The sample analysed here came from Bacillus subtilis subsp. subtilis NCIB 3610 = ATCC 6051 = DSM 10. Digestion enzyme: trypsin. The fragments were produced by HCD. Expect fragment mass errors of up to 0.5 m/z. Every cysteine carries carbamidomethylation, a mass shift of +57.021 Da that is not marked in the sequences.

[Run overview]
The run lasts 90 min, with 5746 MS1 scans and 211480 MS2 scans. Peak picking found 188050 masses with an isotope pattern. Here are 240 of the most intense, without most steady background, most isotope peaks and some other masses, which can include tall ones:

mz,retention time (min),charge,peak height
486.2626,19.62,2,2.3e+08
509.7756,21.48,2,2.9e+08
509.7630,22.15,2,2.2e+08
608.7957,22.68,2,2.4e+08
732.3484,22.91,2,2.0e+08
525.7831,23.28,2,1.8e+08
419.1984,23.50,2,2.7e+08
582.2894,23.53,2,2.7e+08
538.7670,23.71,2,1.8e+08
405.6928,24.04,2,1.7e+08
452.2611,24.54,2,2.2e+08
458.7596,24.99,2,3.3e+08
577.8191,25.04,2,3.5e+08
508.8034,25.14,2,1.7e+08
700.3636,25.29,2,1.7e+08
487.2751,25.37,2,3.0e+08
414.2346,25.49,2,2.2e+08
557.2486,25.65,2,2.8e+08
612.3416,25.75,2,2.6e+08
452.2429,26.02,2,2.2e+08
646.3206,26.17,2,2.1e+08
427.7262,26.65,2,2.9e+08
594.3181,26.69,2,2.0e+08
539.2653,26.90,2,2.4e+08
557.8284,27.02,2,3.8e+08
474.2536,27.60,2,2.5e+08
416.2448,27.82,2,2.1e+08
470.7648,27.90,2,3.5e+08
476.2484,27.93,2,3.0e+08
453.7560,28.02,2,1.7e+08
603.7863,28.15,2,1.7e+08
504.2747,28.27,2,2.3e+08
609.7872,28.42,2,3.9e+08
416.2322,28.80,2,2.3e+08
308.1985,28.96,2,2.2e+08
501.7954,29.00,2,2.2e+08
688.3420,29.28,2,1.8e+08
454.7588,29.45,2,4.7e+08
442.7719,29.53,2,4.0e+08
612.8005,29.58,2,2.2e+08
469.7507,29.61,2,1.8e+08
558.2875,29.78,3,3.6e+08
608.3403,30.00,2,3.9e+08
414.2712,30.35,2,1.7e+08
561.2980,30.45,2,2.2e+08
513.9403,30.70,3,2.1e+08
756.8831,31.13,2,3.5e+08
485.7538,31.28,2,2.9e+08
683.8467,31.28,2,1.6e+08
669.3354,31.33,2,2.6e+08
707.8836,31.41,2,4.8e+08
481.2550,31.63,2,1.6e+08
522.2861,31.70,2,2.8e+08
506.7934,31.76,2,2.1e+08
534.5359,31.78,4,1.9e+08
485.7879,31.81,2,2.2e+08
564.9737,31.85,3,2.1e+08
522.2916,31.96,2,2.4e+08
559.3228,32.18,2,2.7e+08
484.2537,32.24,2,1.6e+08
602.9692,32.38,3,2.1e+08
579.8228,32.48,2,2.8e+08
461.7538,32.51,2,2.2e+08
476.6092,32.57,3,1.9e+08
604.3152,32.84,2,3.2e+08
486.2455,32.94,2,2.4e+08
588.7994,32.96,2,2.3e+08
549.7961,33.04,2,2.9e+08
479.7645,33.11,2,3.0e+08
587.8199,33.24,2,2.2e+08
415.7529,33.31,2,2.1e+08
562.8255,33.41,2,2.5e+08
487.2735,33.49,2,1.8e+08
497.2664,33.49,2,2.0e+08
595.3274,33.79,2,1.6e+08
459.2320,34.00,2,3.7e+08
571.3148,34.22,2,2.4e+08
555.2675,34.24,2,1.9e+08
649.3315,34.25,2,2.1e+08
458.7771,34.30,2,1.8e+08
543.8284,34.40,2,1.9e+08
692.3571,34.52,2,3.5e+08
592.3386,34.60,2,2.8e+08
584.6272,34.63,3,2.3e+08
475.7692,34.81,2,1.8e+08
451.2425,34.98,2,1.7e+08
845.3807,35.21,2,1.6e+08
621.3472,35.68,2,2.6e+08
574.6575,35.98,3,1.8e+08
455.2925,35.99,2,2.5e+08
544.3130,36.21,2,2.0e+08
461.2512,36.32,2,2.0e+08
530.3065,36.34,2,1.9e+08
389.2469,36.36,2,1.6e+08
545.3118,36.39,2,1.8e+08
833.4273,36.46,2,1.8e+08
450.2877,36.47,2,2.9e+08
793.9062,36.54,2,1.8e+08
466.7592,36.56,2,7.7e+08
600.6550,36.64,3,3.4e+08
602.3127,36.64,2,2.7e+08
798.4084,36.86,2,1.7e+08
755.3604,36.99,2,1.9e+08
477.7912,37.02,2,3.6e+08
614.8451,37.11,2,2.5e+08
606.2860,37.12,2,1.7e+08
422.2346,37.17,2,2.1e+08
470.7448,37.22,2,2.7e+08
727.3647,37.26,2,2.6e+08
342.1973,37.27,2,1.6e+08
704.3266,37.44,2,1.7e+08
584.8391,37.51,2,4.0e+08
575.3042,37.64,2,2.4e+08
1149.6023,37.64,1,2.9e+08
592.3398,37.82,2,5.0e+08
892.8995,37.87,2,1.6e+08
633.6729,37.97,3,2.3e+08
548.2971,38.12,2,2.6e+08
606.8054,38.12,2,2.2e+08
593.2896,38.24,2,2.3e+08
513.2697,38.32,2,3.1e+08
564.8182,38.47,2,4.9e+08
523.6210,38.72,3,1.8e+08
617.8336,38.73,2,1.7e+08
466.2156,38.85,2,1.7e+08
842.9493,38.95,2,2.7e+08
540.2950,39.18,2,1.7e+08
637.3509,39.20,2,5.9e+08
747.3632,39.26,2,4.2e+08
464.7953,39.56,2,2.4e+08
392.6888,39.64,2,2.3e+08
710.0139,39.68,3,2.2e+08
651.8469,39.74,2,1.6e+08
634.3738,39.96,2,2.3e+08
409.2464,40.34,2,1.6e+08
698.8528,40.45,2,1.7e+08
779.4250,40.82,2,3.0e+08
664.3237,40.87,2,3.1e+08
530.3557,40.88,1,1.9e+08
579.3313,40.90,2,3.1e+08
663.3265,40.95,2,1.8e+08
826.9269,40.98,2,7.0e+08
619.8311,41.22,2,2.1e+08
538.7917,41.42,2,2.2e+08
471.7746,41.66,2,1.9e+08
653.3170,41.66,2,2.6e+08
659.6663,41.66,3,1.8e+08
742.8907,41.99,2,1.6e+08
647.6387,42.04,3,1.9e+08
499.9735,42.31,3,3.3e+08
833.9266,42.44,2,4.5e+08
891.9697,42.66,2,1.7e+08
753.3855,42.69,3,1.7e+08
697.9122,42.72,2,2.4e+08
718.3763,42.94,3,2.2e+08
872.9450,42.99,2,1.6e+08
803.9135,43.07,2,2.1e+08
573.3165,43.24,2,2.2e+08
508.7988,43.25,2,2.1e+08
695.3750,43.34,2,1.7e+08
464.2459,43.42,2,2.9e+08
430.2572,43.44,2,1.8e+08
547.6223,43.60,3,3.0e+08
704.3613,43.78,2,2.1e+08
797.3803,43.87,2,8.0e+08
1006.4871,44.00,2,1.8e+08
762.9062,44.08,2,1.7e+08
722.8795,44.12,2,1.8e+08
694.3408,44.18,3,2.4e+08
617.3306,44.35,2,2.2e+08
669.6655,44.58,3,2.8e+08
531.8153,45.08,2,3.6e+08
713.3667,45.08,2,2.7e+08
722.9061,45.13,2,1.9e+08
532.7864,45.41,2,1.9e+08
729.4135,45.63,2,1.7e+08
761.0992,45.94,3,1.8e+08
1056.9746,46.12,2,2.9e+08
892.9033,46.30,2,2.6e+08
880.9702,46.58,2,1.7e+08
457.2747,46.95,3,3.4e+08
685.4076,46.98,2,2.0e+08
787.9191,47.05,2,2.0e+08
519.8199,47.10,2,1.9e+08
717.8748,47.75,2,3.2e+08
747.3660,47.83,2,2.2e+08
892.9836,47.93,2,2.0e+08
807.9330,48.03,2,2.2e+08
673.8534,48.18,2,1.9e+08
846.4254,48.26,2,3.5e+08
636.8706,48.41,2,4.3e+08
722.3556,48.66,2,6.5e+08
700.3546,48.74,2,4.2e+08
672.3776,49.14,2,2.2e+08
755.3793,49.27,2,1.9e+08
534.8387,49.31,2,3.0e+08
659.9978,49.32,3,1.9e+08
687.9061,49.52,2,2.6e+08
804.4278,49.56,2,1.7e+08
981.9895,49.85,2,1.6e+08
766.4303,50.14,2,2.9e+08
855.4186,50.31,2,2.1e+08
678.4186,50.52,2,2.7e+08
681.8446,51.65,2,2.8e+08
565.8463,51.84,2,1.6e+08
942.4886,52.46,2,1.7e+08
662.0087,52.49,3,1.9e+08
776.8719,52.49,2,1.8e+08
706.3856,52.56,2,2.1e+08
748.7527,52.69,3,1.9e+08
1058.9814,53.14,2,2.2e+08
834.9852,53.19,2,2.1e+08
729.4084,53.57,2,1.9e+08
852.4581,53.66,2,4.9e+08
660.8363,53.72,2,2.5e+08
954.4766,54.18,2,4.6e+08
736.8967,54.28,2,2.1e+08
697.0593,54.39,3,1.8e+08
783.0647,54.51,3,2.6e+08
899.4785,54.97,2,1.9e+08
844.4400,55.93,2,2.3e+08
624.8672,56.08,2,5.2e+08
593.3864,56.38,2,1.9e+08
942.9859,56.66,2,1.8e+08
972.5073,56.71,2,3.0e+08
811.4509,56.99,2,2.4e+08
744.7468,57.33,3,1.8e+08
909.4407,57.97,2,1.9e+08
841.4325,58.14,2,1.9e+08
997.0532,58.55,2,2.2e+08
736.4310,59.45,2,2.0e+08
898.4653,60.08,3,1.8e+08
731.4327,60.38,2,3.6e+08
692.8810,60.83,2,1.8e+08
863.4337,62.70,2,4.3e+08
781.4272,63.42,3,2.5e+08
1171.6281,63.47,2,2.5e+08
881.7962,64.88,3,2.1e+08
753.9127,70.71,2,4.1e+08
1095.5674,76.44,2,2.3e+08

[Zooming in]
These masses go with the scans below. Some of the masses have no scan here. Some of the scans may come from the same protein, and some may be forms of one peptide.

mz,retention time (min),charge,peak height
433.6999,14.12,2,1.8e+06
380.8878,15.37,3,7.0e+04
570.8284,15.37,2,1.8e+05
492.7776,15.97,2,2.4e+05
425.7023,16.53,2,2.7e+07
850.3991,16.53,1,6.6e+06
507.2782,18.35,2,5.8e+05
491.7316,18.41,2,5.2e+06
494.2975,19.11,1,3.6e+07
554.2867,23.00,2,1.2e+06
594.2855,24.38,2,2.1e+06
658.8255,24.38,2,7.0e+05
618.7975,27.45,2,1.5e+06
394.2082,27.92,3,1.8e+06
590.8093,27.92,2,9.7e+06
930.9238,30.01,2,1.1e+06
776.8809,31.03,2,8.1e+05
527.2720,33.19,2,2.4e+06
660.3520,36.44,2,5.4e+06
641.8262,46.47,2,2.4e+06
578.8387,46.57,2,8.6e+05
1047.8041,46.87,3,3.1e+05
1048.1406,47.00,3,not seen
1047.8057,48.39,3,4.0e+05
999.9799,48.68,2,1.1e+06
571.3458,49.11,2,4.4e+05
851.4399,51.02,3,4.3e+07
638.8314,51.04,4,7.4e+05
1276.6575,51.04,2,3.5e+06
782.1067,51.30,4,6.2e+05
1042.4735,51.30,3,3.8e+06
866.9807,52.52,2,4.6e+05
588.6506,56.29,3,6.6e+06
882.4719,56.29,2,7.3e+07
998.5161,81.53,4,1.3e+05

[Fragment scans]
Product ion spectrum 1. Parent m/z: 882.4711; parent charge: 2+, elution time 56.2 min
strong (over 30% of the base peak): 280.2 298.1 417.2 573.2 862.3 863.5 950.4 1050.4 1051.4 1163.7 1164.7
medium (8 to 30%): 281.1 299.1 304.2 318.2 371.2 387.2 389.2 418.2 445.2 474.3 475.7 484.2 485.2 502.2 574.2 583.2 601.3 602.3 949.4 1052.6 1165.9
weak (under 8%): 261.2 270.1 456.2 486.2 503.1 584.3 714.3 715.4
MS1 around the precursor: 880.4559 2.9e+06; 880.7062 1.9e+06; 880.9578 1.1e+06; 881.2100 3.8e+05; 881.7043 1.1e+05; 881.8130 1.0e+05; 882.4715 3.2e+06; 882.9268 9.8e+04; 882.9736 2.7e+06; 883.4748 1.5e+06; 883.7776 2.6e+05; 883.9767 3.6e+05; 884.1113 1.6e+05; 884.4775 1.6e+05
Assignment: PSLFGVITSPSVQFER
Assignment confidence: 0.99
Source protein: Membrane protein YknW (yknW, O31709)
Fragment ions:
m/z 270.1: a3
m/z 280.2: b3-18
m/z 298.1: b3
m/z 304.2: y2
m/z 417.2: a4
m/z 445.2: b4
m/z 474.3: a5
m/z 475.7: y8^2+
m/z 484.2: b5-18
m/z 502.2: b5
m/z 573.2: y10-18^2+ or a6
m/z 583.2: b6-18
m/z 601.3: b6
m/z 714.3: b7
m/z 862.3: y7
m/z 949.4: y8
m/z 1050.4: y9
m/z 1163.7: y10

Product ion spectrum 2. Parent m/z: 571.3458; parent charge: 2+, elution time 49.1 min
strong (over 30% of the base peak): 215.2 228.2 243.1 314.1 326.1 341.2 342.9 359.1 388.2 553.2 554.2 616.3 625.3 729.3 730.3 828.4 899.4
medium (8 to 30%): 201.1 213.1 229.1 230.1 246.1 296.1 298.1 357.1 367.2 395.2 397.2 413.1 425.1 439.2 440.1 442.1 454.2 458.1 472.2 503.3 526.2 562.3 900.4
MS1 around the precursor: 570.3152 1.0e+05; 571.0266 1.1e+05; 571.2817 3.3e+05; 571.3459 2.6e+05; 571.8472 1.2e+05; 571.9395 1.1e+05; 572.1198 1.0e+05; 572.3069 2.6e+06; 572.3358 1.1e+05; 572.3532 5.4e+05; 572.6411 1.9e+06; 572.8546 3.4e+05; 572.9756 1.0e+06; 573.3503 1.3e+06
Assignment: ELAVILDAGLK
Assignment confidence: 0.99
Source protein: Uncharacterized protein YbfG (ybfG, O31447)
Fragment ions:
m/z 215.2: a2
m/z 243.1: b2
m/z 296.1: b3-18
m/z 314.1: b3
m/z 388.2: y4
m/z 395.2: b4-18
m/z 413.1: b4
m/z 503.3: y5
m/z 526.2: b5
m/z 562.3: parent-18^2+
m/z 616.3: y6
m/z 729.3: y7
m/z 730.3: y7 iso1
m/z 828.4: y8
m/z 899.4: y9
m/z 900.4: y9 iso1

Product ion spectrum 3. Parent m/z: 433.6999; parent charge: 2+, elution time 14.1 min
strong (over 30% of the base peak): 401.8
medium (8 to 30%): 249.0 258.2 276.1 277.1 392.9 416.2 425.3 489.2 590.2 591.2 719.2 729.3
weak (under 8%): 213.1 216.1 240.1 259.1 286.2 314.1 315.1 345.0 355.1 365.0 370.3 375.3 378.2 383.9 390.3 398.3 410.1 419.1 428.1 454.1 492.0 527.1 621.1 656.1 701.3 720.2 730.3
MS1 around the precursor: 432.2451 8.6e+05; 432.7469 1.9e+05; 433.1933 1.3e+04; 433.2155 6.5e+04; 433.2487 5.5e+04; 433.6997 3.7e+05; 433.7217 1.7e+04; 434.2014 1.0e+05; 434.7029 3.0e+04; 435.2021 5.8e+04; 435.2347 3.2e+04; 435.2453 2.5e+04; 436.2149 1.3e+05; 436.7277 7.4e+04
Assignment: M[+15.9949]ETNVEK
Assignment confidence: 0.99
Source protein: Membrane protein YknW (yknW, O31709)
Fragment ions:
m/z 249.0: a2
m/z 258.2: y2-18
m/z 276.1: y2
m/z 277.1: b2
m/z 375.3: y3
m/z 378.2: b3
m/z 489.2: y4
m/z 492.0: b4
m/z 590.2: y5
m/z 701.3: y6-18
m/z 719.2: y6
m/z 720.2: b6

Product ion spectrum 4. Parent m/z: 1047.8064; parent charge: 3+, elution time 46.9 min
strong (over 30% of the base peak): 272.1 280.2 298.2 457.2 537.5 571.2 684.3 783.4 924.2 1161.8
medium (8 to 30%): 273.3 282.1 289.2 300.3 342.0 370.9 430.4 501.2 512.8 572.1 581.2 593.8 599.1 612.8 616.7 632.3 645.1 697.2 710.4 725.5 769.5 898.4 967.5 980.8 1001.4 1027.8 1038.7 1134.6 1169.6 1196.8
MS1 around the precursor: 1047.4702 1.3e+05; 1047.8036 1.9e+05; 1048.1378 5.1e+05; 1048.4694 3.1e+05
Assignment: TTPVTWDM[+15.9949]NCLEEVCGACSMVINGKPR
Assignment confidence: 0.90
Source protein: Succinate dehydrogenase iron-sulfur subunit (sdhB, P08066)
Fragment ions:
m/z 272.1: y2
m/z 282.1: b3-18
m/z 457.2: y4
m/z 501.2: y9^2+
m/z 571.2: y5
m/z 572.1: y5 iso1
m/z 581.2: y10^2+
m/z 616.7: y11^2+
m/z 684.3: y6
m/z 725.5: y13^2+
m/z 783.4: y7
m/z 1001.4: y9

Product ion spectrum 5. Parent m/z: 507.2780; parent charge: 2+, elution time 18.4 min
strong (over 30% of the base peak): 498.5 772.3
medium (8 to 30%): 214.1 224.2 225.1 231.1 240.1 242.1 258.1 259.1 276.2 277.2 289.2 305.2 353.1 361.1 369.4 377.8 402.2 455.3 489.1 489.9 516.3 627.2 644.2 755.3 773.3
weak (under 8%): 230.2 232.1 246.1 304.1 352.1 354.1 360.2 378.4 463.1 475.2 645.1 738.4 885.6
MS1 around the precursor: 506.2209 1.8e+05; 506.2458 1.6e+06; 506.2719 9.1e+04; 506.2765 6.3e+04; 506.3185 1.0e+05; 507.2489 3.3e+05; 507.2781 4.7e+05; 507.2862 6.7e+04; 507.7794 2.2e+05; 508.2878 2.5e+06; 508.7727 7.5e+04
Assignment: QIQQNLNR
Assignment confidence: 0.99
Source protein: Uncharacterized protein YbfG (ybfG, O31447)
Fragment ions:
m/z 214.1: a2
m/z 224.2: b2-18
m/z 242.1: b2
m/z 289.2: y2
m/z 352.1: b3-18
m/z 353.1: b3-17
m/z 402.2: y3
m/z 498.5: parent-18^2+
m/z 516.3: y4
m/z 627.2: y5-17
m/z 644.2: y5
m/z 645.1: y5 iso1
m/z 755.3: y6-17
m/z 772.3: y6
m/z 773.3: y6 iso1
m/z 885.6: y7

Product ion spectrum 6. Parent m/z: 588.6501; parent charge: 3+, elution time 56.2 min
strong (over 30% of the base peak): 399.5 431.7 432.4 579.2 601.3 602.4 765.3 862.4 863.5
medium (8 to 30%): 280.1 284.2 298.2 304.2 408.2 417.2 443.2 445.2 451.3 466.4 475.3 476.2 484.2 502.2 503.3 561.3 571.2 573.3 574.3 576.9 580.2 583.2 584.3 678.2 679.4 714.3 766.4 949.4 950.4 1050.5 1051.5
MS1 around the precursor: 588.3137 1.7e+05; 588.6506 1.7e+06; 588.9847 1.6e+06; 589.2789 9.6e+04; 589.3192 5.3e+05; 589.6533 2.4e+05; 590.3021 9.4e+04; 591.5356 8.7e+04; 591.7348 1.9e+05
The same neutral mass as scan 1, in a different charge state and at about the same time. The peaks in common include that scan's b5, b6, b7, y2, y7, y8, y8^2+ and y9.
Assignment: PSLFGVITSPSVQFER
Assignment confidence: 0.99
Source protein: Membrane protein YknW (yknW, O31709)
Fragment ions:
m/z 280.1: b3-18
m/z 298.2: b3
m/z 304.2: y2
m/z 399.5: b8-18^2+
m/z 408.2: b8^2+
m/z 417.2: a4
m/z 431.7: y7^2+
m/z 445.2: b4
m/z 451.3: y3
m/z 466.4: y8-18^2+
m/z 475.3: y8^2+
m/z 484.2: b5-18
m/z 502.2: b5
m/z 561.3: y4-18
m/z 573.3: a6 or y10-18^2+
m/z 579.2: y4
m/z 580.2: y4 iso1
m/z 583.2: b6-18
m/z 584.3: b6-18 iso1
m/z 601.3: b6
m/z 678.2: y5
m/z 679.4: y5 iso1
m/z 714.3: b7
m/z 765.3: y6
m/z 766.4: y6 iso1
m/z 862.4: y7
m/z 949.4: y8
m/z 1050.5: y9

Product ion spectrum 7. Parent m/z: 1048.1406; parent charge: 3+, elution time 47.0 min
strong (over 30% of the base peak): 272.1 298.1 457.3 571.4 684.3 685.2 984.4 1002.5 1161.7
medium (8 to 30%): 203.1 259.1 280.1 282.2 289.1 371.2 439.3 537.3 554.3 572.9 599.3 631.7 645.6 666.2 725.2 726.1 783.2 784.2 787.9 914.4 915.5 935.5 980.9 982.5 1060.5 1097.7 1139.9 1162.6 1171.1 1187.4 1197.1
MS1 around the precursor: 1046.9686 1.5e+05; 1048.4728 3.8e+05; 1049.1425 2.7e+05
Assignment: TTPVTWDM[+15.9949]NCLEEVCGACSMVINGKPR as its M+1 isotope
Assignment confidence: 0.85
Lower-ranked matches: something unlisted [0.15]
Source protein: Succinate dehydrogenase iron-sulfur subunit (sdhB, P08066)
Fragment ions:
m/z 203.1: b2
m/z 272.1: y2
m/z 282.2: b3-18
m/z 371.2: a4
m/z 439.3: y4-18
m/z 457.3: y4
m/z 554.3: y5-17 or y15-18^3+
m/z 571.4: y5
m/z 645.6: y12^2+
m/z 684.3: y6
m/z 725.2: y13^2+
m/z 783.2: b7-18 or y7
m/z 914.4: y8
m/z 984.4: y9-17
m/z 1097.7: y19^2+
m/z 1161.7: y10
m/z 1162.6: y10 iso1
m/z 1171.1: y20^2+ or b20-18^2+

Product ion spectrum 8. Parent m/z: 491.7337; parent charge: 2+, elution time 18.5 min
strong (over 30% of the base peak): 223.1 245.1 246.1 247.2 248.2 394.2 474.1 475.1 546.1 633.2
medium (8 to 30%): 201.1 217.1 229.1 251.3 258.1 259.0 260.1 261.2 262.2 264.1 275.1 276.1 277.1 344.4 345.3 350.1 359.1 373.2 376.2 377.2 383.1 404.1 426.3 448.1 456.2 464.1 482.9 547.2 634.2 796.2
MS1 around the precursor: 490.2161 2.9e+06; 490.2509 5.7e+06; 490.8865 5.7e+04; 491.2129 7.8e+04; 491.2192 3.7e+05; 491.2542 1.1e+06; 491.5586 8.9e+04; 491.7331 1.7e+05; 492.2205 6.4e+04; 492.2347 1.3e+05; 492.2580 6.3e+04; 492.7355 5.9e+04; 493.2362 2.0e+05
Assignment: DAYSAASAAR
Assignment confidence: 0.99
Source protein: Uncharacterized protein YbfG (ybfG, O31447)
Fragment ions:
m/z 229.1: y2-17 or y5-18^2+
m/z 246.1: y2
m/z 350.1: b3
m/z 404.1: y4
m/z 475.1: y5
m/z 482.9: parent-18^2+
m/z 546.1: y6
m/z 547.2: y6 iso1
m/z 633.2: y7
m/z 634.2: y7 iso1
m/z 796.2: y8

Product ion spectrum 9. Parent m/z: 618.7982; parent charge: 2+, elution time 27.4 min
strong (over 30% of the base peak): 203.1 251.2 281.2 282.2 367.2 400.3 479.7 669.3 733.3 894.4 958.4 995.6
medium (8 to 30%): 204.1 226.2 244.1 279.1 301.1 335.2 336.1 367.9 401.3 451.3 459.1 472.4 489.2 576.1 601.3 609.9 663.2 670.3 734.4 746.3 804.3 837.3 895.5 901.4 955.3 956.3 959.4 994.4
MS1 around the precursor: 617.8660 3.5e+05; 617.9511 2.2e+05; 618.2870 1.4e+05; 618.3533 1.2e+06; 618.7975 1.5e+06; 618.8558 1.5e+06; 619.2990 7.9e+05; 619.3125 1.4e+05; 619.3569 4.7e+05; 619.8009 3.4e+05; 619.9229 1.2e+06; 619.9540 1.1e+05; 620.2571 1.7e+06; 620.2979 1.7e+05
Assignment: FMGPAPM[+15.9949]SQVR
Assignment confidence: 0.99
Source protein: Succinate dehydrogenase iron-sulfur subunit (sdhB, P08066)
Fragment ions:
m/z 251.2: a2
m/z 279.1: b2
m/z 336.1: b3
m/z 367.2: y6^2+
m/z 451.3: y8^2+
m/z 479.7: y9^2+
m/z 489.2: y4
m/z 601.3: b6
m/z 609.9: parent-18^2+
m/z 733.3: y6
m/z 734.4: y6 iso1
m/z 804.3: y7
m/z 901.4: y8
m/z 958.4: y9
m/z 959.4: y9 iso1

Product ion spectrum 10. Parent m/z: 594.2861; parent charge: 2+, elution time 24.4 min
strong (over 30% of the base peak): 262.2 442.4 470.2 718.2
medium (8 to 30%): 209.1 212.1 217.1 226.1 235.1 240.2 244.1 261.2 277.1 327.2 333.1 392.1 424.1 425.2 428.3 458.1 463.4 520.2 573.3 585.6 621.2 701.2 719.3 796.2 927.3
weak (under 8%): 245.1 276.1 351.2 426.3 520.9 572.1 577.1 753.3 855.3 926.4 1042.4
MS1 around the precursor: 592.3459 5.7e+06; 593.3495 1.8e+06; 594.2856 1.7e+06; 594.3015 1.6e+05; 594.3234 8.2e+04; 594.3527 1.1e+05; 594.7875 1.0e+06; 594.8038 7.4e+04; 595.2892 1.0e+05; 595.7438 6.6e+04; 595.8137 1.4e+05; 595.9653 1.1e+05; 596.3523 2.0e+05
Assignment: FNAHPTGAMNK
Assignment confidence: 0.99
Source protein: Succinate dehydrogenase iron-sulfur subunit (sdhB, P08066)
Fragment ions:
m/z 244.1: b2-18 or y2-17
m/z 261.2: y2
m/z 262.2: b2
m/z 333.1: b3
m/z 392.1: y3
m/z 428.3: y8^2+
m/z 470.2: b4
m/z 520.2: y5
m/z 621.2: y6
m/z 701.2: y7-17
m/z 718.2: y7
m/z 719.3: y7 iso1
m/z 796.2: b8
m/z 855.3: y8
m/z 926.4: y9
m/z 927.3: b9

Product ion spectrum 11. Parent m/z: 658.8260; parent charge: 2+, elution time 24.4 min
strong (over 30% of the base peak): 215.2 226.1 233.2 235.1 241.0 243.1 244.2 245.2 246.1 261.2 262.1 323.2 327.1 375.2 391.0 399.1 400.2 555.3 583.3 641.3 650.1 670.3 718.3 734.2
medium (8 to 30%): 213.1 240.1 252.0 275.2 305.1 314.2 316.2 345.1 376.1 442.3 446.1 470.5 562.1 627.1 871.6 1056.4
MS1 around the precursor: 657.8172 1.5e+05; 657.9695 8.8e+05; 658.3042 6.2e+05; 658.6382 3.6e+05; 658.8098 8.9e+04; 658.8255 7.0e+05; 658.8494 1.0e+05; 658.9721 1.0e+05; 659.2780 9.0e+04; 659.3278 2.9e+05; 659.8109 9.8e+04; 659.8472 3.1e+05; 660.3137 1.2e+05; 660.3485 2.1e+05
Assignment: LFNAHPTGSMNK
Assignment confidence: 0.60
Lower-ranked matches: something unlisted [0.40]
Fragment ions:
m/z 233.2: a2
m/z 243.1: y2-18 or b2-18
m/z 261.2: y2 or b2
m/z 375.2: b3
m/z 446.1: b4
m/z 555.3: a5
m/z 583.3: b5
m/z 650.1: parent-18^2+
m/z 734.2: y7
m/z 871.6: y8
m/z 1056.4: y10 or b10

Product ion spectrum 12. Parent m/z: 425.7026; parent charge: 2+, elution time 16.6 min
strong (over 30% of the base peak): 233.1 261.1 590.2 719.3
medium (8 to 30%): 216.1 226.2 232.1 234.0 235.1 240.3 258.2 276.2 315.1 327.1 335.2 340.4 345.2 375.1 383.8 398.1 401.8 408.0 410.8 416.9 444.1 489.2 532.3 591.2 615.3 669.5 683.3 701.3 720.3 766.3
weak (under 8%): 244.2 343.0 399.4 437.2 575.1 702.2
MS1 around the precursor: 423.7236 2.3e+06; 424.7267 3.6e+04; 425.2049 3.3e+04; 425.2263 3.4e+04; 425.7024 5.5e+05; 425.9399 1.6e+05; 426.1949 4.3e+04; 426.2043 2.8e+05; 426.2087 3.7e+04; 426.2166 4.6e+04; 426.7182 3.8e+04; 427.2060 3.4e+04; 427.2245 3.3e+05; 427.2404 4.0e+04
Against scan 3, this peptide measures about 15.99 Da lighter. The peaks in common include that scan's y2, y3, y4, y5 and y6. Moved by the same mass: that scan's b2 to 261.1.
Assignment: METNVEK
Assignment confidence: 0.98
Source protein: Membrane protein YknW (yknW, O31709)
Fragment ions:
m/z 233.1: a2
m/z 258.2: y2-18
m/z 261.1: b2
m/z 276.2: y2
m/z 375.1: y3
m/z 416.9: parent-18^2+
m/z 489.2: y4
m/z 575.1: b5
m/z 590.2: y5
m/z 591.2: y5 iso1
m/z 701.3: y6-18
m/z 719.3: y6
m/z 720.3: y6 iso1

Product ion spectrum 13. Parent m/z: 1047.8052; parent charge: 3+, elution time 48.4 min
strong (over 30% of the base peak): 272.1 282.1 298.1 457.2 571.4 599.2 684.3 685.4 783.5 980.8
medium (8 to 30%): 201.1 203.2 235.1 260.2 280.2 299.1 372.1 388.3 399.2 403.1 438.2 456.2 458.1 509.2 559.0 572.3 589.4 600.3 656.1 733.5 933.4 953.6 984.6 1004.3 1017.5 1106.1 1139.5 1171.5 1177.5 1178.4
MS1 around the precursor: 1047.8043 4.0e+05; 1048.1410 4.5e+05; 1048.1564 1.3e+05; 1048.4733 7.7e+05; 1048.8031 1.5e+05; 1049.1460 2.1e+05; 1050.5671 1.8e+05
Same precursor as scan 4, but 2 min later. A modification may sit on another residue here, which would move the fragments between the two sites. The peaks in common include that scan's y2, y4, y5, y6 and y7.
Assignment: TTPVTWDMNCLEEVCGACSM[+15.9949]VINGKPR
Assignment confidence: 0.90
Source protein: Succinate dehydrogenase iron-sulfur subunit (sdhB, P08066)
Fragment ions:
m/z 203.2: b2
m/z 272.1: y2
m/z 282.1: b3-18
m/z 399.2: b4
m/z 457.2: y4
m/z 509.2: y9^2+
m/z 571.4: y5
m/z 589.4: y10^2+
m/z 684.3: y6
m/z 733.5: y13^2+
m/z 783.5: y7
m/z 980.8: y25^3+
m/z 1017.5: y9
m/z 1177.5: y10
m/z 1178.4: y10 iso1

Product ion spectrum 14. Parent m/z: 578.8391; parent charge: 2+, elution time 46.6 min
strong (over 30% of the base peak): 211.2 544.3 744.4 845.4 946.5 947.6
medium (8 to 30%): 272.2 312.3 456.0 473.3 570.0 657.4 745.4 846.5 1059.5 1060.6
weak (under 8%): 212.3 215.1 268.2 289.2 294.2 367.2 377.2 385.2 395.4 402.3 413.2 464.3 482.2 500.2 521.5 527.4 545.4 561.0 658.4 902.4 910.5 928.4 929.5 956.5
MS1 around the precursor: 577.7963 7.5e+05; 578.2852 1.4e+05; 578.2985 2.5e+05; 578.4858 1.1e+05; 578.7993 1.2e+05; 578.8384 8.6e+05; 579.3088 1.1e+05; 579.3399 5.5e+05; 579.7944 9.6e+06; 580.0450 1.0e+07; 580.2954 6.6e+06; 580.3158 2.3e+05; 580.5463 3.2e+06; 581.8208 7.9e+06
Assignment: PLTTSIAALNR
Assignment confidence: 0.99
Source protein: Succinate dehydrogenase iron-sulfur subunit (sdhB, P08066)
Fragment ions:
m/z 211.2: b2
m/z 289.2: y2
m/z 294.2: b3-18
m/z 312.3: b3
m/z 402.3: y3
m/z 413.2: b4
m/z 473.3: y4
m/z 482.2: b5-18
m/z 500.2: b5
m/z 527.4: y5-17
m/z 544.3: y5
m/z 545.4: y5 iso1
m/z 570.0: parent-18^2+
m/z 657.4: y6
m/z 658.4: y6 iso1
m/z 744.4: y7
m/z 745.4: y7 iso1
m/z 845.4: y8
m/z 846.5: y8 iso1
m/z 928.4: y9-18
m/z 946.5: y9
m/z 947.6: y9 iso1
m/z 1059.5: y10
m/z 1060.6: y10 iso1

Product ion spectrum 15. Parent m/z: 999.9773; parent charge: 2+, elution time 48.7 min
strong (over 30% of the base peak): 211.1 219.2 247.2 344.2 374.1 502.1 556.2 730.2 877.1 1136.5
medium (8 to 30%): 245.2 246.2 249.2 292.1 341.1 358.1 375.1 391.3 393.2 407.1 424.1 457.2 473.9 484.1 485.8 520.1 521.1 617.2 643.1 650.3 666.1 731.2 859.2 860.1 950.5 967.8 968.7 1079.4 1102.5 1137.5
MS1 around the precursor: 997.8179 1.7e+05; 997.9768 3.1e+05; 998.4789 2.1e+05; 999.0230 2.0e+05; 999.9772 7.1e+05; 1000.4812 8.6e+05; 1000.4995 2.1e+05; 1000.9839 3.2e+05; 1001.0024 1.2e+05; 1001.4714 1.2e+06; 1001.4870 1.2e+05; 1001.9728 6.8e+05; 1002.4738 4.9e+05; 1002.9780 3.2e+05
Assignment: VFPIYQDGGYESSYFVK
Assignment confidence: 0.99
Source protein: Uncharacterized protein YbfG (ybfG, O31447)
Fragment ions:
m/z 219.2: a2
m/z 246.2: y2
m/z 247.2: b2
m/z 344.2: b3
m/z 393.2: y3
m/z 457.2: b4
m/z 556.2: y4
m/z 643.1: y5
m/z 730.2: y6
m/z 859.2: y7
m/z 860.1: y7 iso1
m/z 877.1: y15^2+
m/z 950.5: y16^2+
m/z 1079.4: y9
m/z 1136.5: y10
m/z 1137.5: y10 iso1

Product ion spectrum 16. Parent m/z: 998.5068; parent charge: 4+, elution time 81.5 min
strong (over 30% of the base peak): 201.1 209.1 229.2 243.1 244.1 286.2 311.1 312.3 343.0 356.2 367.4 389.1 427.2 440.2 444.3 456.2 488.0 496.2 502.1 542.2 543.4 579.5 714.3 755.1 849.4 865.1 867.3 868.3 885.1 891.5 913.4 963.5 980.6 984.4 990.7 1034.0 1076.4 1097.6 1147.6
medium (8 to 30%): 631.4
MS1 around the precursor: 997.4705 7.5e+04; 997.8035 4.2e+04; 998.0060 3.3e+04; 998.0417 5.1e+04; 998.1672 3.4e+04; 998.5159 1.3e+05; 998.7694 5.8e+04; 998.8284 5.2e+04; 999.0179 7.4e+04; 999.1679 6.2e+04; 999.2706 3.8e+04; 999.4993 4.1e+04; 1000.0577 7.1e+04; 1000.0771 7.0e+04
Assignment: not identified

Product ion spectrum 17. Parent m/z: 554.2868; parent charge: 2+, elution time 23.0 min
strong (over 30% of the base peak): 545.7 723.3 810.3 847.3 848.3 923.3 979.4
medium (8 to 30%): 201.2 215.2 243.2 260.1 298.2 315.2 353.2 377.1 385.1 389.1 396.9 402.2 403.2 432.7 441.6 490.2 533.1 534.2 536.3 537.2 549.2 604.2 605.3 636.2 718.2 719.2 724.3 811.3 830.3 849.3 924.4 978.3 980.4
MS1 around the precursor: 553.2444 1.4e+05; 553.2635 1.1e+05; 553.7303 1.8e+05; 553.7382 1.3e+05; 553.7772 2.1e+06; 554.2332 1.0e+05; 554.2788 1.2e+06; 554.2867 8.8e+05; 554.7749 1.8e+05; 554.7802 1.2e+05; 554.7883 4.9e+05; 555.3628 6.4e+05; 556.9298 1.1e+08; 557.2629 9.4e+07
Assignment: ALLSSSGDTTR
Assignment confidence: 0.99
Source protein: Uncharacterized protein YbfG (ybfG, O31447)
Fragment ions:
m/z 298.2: b3
m/z 377.1: y3
m/z 385.1: b4
m/z 549.2: y5
m/z 636.2: y6
m/z 723.3: y7
m/z 724.3: y7 iso1
m/z 810.3: y8
m/z 811.3: y8 iso1
m/z 923.3: y9
m/z 924.4: y9 iso1

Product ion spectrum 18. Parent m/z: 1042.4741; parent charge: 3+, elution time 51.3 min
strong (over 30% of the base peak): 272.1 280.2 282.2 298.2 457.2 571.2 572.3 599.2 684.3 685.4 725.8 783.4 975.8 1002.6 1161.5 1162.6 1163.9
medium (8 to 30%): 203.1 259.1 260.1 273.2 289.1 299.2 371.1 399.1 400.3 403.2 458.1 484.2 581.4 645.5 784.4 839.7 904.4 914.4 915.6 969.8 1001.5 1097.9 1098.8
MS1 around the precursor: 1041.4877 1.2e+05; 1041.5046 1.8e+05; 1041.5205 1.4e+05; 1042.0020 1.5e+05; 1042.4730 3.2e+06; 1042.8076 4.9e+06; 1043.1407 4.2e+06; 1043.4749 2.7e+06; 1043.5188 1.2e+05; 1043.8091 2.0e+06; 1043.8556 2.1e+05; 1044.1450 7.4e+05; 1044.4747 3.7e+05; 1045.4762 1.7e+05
Relative to scan 13, the neutral mass is about 15.99 Da lighter. The peaks in common include that scan's b2, b4, y2, y4, y5, y6 and y7. Shifted by that mass, divided by the ion's charge: that scan's y9 to 1001.5, y10 to 1161.5, y10^2+ to 581.4, y13^2+ to 725.8.
Assignment: TTPVTWDMNCLEEVCGACSMVINGKPR
Assignment confidence: 0.99
Source protein: Succinate dehydrogenase iron-sulfur subunit (sdhB, P08066)
Fragment ions:
m/z 203.1: b2
m/z 272.1: y2
m/z 371.1: a4
m/z 399.1: b4
m/z 457.2: y4
m/z 484.2: y13^3+
m/z 571.2: y5
m/z 581.4: y10^2+
m/z 645.5: y12^2+
m/z 684.3: y6
m/z 685.4: y6 iso1
m/z 725.8: y13^2+
m/z 783.4: y7
m/z 784.4: y7 iso1
m/z 839.7: y15^2+
m/z 914.4: b8-18 or y8
m/z 1001.5: y9
m/z 1161.5: y10

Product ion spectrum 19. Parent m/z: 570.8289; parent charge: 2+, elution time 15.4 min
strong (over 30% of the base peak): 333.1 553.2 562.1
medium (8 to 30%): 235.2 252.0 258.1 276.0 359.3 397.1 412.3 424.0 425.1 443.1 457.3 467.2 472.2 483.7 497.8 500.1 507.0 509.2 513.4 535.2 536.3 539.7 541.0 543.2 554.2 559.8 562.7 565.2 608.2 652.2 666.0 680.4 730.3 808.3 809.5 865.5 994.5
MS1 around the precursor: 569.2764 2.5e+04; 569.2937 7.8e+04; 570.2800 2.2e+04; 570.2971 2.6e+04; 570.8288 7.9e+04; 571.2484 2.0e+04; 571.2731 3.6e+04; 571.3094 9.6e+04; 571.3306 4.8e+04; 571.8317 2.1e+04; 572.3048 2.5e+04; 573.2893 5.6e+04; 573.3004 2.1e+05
Assignment: RNPVNVKGEK
Assignment confidence: 0.98
Source protein: Succinate dehydrogenase iron-sulfur subunit (sdhB, P08066)
Fragment ions:
m/z 258.1: y2-18
m/z 276.0: y2
m/z 333.1: y3
m/z 443.1: y4-18
m/z 467.2: b4
m/z 543.2: y5-17
m/z 553.2: a5
m/z 562.1: parent-18^2+
m/z 680.4: b6
m/z 808.3: b7
m/z 865.5: b8
m/z 994.5: b9

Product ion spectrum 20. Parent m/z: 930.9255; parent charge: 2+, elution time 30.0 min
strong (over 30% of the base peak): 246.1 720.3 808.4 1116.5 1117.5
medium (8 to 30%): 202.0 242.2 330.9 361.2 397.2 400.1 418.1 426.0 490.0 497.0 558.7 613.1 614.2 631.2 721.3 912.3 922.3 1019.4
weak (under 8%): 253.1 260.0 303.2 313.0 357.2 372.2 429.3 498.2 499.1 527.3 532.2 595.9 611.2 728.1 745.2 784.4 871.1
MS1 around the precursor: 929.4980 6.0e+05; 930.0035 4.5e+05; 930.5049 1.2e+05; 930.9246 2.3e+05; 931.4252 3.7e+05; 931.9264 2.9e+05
Assignment: DSGASNVNPPSDPVYDAR
Assignment confidence: 0.99
Source protein: Uncharacterized protein YbfG (ybfG, O31447)
Fragment ions:
m/z 246.1: y2
m/z 260.0: b3
m/z 313.0: b4-18
m/z 330.9: b4
m/z 361.2: y3
m/z 400.1: b5-18
m/z 418.1: b5
m/z 532.2: b6
m/z 558.7: y10^2+
m/z 613.1: b7-18
m/z 631.2: b7
m/z 720.3: y6
m/z 721.3: y6 iso1
m/z 728.1: b8-17
m/z 745.2: b8
m/z 1019.4: y9
m/z 1116.5: y10
m/z 1117.5: y10 iso1

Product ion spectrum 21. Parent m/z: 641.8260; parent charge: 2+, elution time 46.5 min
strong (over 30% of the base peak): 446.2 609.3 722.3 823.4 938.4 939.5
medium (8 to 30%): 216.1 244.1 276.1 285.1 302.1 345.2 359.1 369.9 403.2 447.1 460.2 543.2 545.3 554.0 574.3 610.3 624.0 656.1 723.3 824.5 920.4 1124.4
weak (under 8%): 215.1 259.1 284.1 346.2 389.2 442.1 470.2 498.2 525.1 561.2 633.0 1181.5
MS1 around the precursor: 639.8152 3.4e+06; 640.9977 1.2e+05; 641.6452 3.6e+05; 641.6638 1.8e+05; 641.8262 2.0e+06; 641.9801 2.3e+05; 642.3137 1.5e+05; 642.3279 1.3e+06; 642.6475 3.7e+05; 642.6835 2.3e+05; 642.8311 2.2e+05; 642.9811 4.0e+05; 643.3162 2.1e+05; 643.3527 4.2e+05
Assignment: TGWDTIYGLTR
Assignment confidence: 0.99
Source protein: Uncharacterized protein YbfG (ybfG, O31447)
Fragment ions:
m/z 259.1: y2-17
m/z 276.1: y2
m/z 345.2: b3
m/z 389.2: y3
m/z 403.2: y7-18^2+
m/z 442.1: b4-18
m/z 446.2: y4
m/z 447.1: y4 iso1
m/z 460.2: b4
m/z 470.2: y8^2+
m/z 543.2: b5-18
m/z 561.2: b5
m/z 609.3: y5
m/z 610.3: y5 iso1
m/z 633.0: parent-18^2+
m/z 722.3: y6
m/z 723.3: y6 iso1
m/z 823.4: y7
m/z 824.5: y7 iso1
m/z 920.4: y8-18
m/z 938.4: y8
m/z 939.5: y8 iso1
m/z 1124.4: y9
m/z 1181.5: y10

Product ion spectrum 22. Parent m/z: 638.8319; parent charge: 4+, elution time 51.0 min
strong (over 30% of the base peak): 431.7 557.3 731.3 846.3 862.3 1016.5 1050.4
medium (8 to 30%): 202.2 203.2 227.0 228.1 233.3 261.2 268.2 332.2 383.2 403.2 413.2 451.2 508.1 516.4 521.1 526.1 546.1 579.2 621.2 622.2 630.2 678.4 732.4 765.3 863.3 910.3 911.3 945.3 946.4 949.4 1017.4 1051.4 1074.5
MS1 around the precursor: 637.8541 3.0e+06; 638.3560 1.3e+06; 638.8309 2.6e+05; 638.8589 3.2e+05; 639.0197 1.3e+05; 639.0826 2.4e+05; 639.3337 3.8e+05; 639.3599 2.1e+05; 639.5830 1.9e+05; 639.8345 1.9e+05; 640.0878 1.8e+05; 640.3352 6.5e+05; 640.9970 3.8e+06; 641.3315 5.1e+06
Against scan 6, this peptide measures about 788.37 Da heavier. The peaks in common include scan 6's y3, y4, y5, y6, y7, y7^2+, y8 and y9.
Assignment: NSGTATEKPSLFGVITSPSVQFER
Assignment confidence: 0.90
Source protein: Membrane protein YknW (yknW, O31709)
Fragment ions:
m/z 383.2: y6^2+
m/z 413.2: b5-18
m/z 431.7: y7^2+
m/z 451.2: y3
m/z 579.2: y4
m/z 678.4: y5
m/z 765.3: y6
m/z 846.3: b17^2+
m/z 862.3: y7
m/z 863.3: y7 iso1
m/z 949.4: y8
m/z 1050.4: y9

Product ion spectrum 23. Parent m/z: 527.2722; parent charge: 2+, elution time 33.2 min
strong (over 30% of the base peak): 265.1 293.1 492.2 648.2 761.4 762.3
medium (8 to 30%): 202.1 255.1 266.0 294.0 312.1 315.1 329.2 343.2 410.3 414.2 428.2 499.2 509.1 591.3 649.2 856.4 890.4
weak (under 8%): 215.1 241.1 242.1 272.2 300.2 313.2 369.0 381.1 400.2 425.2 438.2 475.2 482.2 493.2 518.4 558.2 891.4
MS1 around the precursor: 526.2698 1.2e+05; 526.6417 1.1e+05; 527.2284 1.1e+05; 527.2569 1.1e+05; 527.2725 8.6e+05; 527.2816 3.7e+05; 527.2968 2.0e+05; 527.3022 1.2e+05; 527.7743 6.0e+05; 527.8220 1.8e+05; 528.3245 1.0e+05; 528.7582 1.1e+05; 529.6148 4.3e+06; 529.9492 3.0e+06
Assignment: YEIGVYGPR
Assignment confidence: 0.99
Source protein: Uncharacterized protein YbfG (ybfG, O31447)
Fragment ions:
m/z 255.1: y2-17
m/z 265.1: a2
m/z 272.2: y2
m/z 293.1: b2
m/z 312.1: y3-17
m/z 329.2: y3
m/z 381.1: y7^2+
m/z 475.2: y4-17
m/z 492.2: y4
m/z 493.2: y4 iso1
m/z 518.4: parent-18^2+
m/z 591.3: y5
m/z 648.2: y6
m/z 649.2: y6 iso1
m/z 761.4: y7
m/z 762.3: y7 iso1
m/z 890.4: y8
m/z 891.4: y8 iso1

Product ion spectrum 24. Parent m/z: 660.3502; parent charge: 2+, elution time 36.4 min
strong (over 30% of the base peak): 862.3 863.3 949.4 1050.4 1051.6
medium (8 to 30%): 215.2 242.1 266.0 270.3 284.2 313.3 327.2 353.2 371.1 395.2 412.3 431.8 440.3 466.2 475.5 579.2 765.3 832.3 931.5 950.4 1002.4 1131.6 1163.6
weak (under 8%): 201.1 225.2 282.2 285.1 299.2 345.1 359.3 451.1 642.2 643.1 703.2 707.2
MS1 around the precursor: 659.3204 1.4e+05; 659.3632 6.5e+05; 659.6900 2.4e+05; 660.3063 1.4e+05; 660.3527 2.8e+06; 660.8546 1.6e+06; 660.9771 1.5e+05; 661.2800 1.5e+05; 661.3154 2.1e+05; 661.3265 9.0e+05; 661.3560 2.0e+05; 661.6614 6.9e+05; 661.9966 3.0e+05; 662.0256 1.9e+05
Relative to scan 1, this peptide measures about 444.24 Da lighter. The peaks in common include that scan's y7, y8, y8^2+, y9 and y10. Shifted by that mass: that scan's b7 to 270.3 (b3 here).
Assignment: GVITSPSVQFER
Assignment confidence: 0.99
Source protein: Membrane protein YknW (yknW, O31709)
Fragment ions:
m/z 242.1: a3
m/z 270.3: b3
m/z 353.2: b4-18
m/z 371.1: b4
m/z 431.8: y7^2+
m/z 440.3: b5-18
m/z 451.1: y3
m/z 466.2: y8-18^2+
m/z 475.5: y8^2+
m/z 579.2: y4
m/z 642.2: b7
m/z 765.3: y6
m/z 862.3: y7
m/z 863.3: y7 iso1
m/z 931.5: y8-18
m/z 949.4: y8
m/z 950.4: y8 iso1
m/z 1050.4: y9
m/z 1051.6: y9 iso1
m/z 1163.6: y10

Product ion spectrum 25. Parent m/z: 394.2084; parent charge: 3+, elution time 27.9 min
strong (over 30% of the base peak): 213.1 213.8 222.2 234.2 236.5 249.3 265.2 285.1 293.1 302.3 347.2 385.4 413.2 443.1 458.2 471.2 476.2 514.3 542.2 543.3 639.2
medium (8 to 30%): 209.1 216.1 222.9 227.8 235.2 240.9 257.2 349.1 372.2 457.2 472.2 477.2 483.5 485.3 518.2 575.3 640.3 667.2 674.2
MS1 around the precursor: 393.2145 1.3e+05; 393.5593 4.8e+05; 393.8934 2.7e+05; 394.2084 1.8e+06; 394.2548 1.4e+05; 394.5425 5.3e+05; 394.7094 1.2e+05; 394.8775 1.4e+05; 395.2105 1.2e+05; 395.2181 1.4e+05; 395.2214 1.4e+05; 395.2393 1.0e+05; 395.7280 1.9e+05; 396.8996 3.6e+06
Assignment: RQWAYELSK
Assignment confidence: 0.99
Source protein: Succinate dehydrogenase iron-sulfur subunit (sdhB, P08066)
Fragment ions:
m/z 216.1: y2-18
m/z 234.2: y2
m/z 257.2: a2
m/z 285.1: b2
m/z 347.2: y3
m/z 443.1: a3
m/z 471.2: b3
m/z 472.2: b3 iso1
m/z 476.2: y4
m/z 477.2: y4 iso1
m/z 518.2: b8^2+
m/z 542.2: b4
m/z 543.3: b4 iso1
m/z 639.2: y5
m/z 640.3: y5 iso1

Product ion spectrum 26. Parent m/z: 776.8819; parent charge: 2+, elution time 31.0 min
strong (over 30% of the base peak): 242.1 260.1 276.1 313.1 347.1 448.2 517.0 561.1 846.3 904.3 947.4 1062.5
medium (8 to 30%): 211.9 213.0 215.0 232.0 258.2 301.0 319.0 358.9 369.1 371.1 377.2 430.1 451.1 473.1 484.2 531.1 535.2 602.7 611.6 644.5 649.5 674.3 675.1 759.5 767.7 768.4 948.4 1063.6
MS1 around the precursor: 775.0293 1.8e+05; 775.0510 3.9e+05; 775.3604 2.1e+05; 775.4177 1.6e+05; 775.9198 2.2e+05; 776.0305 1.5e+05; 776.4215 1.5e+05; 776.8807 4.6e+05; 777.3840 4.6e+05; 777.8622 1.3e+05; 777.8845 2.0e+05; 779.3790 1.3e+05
Assignment: TASACDTATIITAEK
Assignment confidence: 0.99
Source protein: Uncharacterized protein YbfG (ybfG, O31447)
Fragment ions:
m/z 232.0: a3
m/z 242.1: b3-18
m/z 260.1: b3
m/z 276.1: y2
m/z 313.1: b4-18
m/z 347.1: y3
m/z 430.1: y4-18
m/z 448.2: y4
m/z 473.1: b5-18
m/z 561.1: y5
m/z 674.3: y6
m/z 767.7: parent-18^2+
m/z 846.3: y8
m/z 947.4: y9
m/z 948.4: y9 iso1
m/z 1062.5: y10
m/z 1063.6: y10 iso1

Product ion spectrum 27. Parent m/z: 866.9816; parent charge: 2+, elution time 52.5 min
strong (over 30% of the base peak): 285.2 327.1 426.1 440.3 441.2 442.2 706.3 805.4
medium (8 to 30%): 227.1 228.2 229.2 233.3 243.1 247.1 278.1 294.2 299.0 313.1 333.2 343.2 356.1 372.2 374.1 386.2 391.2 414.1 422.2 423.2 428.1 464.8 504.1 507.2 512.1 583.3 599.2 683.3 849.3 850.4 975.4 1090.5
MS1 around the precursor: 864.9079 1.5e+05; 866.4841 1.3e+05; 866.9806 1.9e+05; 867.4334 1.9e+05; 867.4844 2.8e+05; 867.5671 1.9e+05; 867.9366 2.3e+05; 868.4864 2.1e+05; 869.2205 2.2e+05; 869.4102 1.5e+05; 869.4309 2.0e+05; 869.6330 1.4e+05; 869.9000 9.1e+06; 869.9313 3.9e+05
Assignment: AAGLTTQDGIVTTLIMK
Assignment confidence: 0.99
Source protein: Uncharacterized protein YbfG (ybfG, O31447)
Fragment ions:
m/z 278.1: y2
m/z 285.2: a4
m/z 313.1: b4
m/z 374.1: y3-17
m/z 386.2: a5
m/z 391.2: y3
m/z 414.1: b5
m/z 504.1: y4
m/z 706.3: y6
m/z 805.4: y7
m/z 1090.5: y10

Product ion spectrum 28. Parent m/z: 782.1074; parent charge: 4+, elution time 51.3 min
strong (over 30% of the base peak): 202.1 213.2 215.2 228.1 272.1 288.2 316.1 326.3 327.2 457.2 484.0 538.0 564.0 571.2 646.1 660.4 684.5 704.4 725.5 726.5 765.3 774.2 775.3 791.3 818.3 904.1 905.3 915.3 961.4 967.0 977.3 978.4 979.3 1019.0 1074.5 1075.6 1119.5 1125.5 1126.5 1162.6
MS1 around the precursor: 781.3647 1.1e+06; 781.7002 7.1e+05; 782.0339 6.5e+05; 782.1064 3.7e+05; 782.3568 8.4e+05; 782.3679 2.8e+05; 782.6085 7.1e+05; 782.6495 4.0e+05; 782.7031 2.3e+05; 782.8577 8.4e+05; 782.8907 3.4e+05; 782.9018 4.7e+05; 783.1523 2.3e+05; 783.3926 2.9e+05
Same neutral mass as scan 18, in a different charge state and at about the same time. Shared peaks include scan 18's y2, y4, y5, y6 and y13^2+.
Assignment: TTPVTWDMNCLEEVCGACSMVINGKPR
Assignment confidence: 0.90
Source protein: Succinate dehydrogenase iron-sulfur subunit (sdhB, P08066)
Fragment ions:
m/z 272.1: y2
m/z 457.2: y4
m/z 571.2: y5
m/z 684.5: y6
m/z 725.5: y13^2+
m/z 904.1: y16^2+

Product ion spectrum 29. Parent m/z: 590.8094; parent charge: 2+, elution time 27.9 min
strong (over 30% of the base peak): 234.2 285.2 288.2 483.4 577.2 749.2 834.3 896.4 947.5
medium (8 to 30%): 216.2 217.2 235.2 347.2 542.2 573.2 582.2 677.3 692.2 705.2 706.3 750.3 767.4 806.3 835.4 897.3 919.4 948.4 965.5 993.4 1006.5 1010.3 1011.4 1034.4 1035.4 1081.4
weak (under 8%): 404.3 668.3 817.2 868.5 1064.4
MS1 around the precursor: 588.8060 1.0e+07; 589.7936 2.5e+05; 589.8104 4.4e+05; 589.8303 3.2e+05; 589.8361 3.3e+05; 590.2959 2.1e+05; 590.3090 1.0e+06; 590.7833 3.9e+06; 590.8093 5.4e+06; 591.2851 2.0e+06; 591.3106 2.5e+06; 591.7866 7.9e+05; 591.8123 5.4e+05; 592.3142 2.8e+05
The same neutral mass as scan 25, at another charge and at about the same time. The peaks in common include scan 25's b2, b4, y2 and y3.
Assignment: RQWAYELSK
Assignment confidence: 0.99
Source protein: Succinate dehydrogenase iron-sulfur subunit (sdhB, P08066)
Fragment ions:
m/z 216.2: y2-18
m/z 234.2: y2
m/z 285.2: b2
m/z 347.2: y3
m/z 542.2: b4
m/z 677.3: a5
m/z 692.2: y6-18
m/z 705.2: b5
m/z 706.3: b5 iso1
m/z 806.3: a6
m/z 817.2: b6-17
m/z 834.3: b6
m/z 835.4: b6 iso1
m/z 896.4: y7
m/z 897.3: y7 iso1
m/z 919.4: a7
m/z 947.5: b7
m/z 948.4: b7 iso1
m/z 1006.5: y8-18 or a8
m/z 1034.4: b8
m/z 1035.4: b8 iso1

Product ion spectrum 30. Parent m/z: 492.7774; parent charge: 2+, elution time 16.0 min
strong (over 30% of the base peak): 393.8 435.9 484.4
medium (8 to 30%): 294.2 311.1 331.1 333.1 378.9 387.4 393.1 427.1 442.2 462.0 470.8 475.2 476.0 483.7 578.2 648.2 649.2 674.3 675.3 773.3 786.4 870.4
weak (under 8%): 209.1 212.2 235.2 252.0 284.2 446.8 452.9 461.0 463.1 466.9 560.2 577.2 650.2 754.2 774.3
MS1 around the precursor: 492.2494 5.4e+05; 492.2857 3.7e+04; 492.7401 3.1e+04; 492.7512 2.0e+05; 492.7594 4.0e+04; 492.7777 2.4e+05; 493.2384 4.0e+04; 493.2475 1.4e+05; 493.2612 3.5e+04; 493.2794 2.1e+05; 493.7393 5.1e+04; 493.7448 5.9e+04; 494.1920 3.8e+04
Assignment: NPVNVKGEK
Assignment confidence: 0.99
Source protein: Succinate dehydrogenase iron-sulfur subunit (sdhB, P08066)
Fragment ions:
m/z 212.2: b2
m/z 294.2: b3-17
m/z 311.1: b3
m/z 333.1: y3
m/z 387.4: y7^2+
m/z 435.9: y8^2+
m/z 483.7: parent-18^2+
m/z 560.2: y5
m/z 674.3: y6
m/z 675.3: y6 iso1
m/z 773.3: y7
m/z 774.3: y7 iso1
m/z 870.4: y8

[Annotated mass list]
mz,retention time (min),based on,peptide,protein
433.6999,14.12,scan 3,M[+15.9949]ETNVEK,yknW
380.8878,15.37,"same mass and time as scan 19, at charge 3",RNPVNVKGEK,sdhB
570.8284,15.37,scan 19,RNPVNVKGEK,sdhB
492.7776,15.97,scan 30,NPVNVKGEK,sdhB
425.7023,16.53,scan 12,METNVEK,yknW
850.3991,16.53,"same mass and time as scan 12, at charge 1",METNVEK,yknW
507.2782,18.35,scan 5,QIQQNLNR,ybfG
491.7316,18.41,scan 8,DAYSAASAAR,ybfG
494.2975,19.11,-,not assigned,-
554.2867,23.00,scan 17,ALLSSSGDTTR,ybfG
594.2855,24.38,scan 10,FNAHPTGAMNK,sdhB
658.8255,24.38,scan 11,LFNAHPTGSMNK (uncertain),-
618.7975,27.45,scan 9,FMGPAPM[+15.9949]SQVR,sdhB
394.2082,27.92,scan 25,RQWAYELSK,sdhB
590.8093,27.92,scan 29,RQWAYELSK,sdhB
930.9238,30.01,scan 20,DSGASNVNPPSDPVYDAR,ybfG
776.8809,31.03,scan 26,TASACDTATIITAEK,ybfG
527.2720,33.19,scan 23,YEIGVYGPR,ybfG
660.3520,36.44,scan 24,GVITSPSVQFER,yknW
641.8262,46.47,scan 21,TGWDTIYGLTR,ybfG
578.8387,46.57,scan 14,PLTTSIAALNR,sdhB
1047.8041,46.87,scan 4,TTPVTWDM[+15.9949]NCLEEVCGACSMVINGKPR,sdhB
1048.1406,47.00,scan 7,TTPVTWDM[+15.9949]NCLEEVCGACSMVINGKPR as its M+1 isotope,sdhB
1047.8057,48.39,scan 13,TTPVTWDMNCLEEVCGACSM[+15.9949]VINGKPR,sdhB
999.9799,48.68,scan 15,VFPIYQDGGYESSYFVK,ybfG
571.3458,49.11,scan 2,ELAVILDAGLK,ybfG
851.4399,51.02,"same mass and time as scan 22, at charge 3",NSGTATEKPSLFGVITSPSVQFER,yknW
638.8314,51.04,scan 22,NSGTATEKPSLFGVITSPSVQFER,yknW
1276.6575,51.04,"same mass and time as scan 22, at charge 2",NSGTATEKPSLFGVITSPSVQFER,yknW
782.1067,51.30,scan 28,TTPVTWDMNCLEEVCGACSMVINGKPR,sdhB
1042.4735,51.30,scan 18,TTPVTWDMNCLEEVCGACSMVINGKPR,sdhB
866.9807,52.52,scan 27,AAGLTTQDGIVTTLIMK,ybfG
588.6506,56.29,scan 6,PSLFGVITSPSVQFER,yknW
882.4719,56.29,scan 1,PSLFGVITSPSVQFER,yknW
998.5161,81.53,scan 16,not assigned,-

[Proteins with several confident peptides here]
- Scans 1, 3, 6, 12, 22 and 24: 4 peptides of Membrane protein YknW (yknW, O31709). These scans cover residues 1-31 of its 231 residues.
- Scans 2, 5, 8, 15, 17, 20, 21, 23, 26 and 27: 10 peptides of Uncharacterized protein YbfG (ybfG, O31447). These scans cover residues 32-42, 116-132, 152-159, 275-300, 335-362, 368-377, 427-435 and 499-516 of its 732 residues.
- Scans 4, 7, 9, 10, 13, 14, 18, 19, 25, 28, 29 and 30: 7 peptides of Succinate dehydrogenase iron-sulfur subunit (sdhB, P08066). These scans cover residues 45-81, 146-154, 174-184, 186-196 and 227-237 of its 253 residues.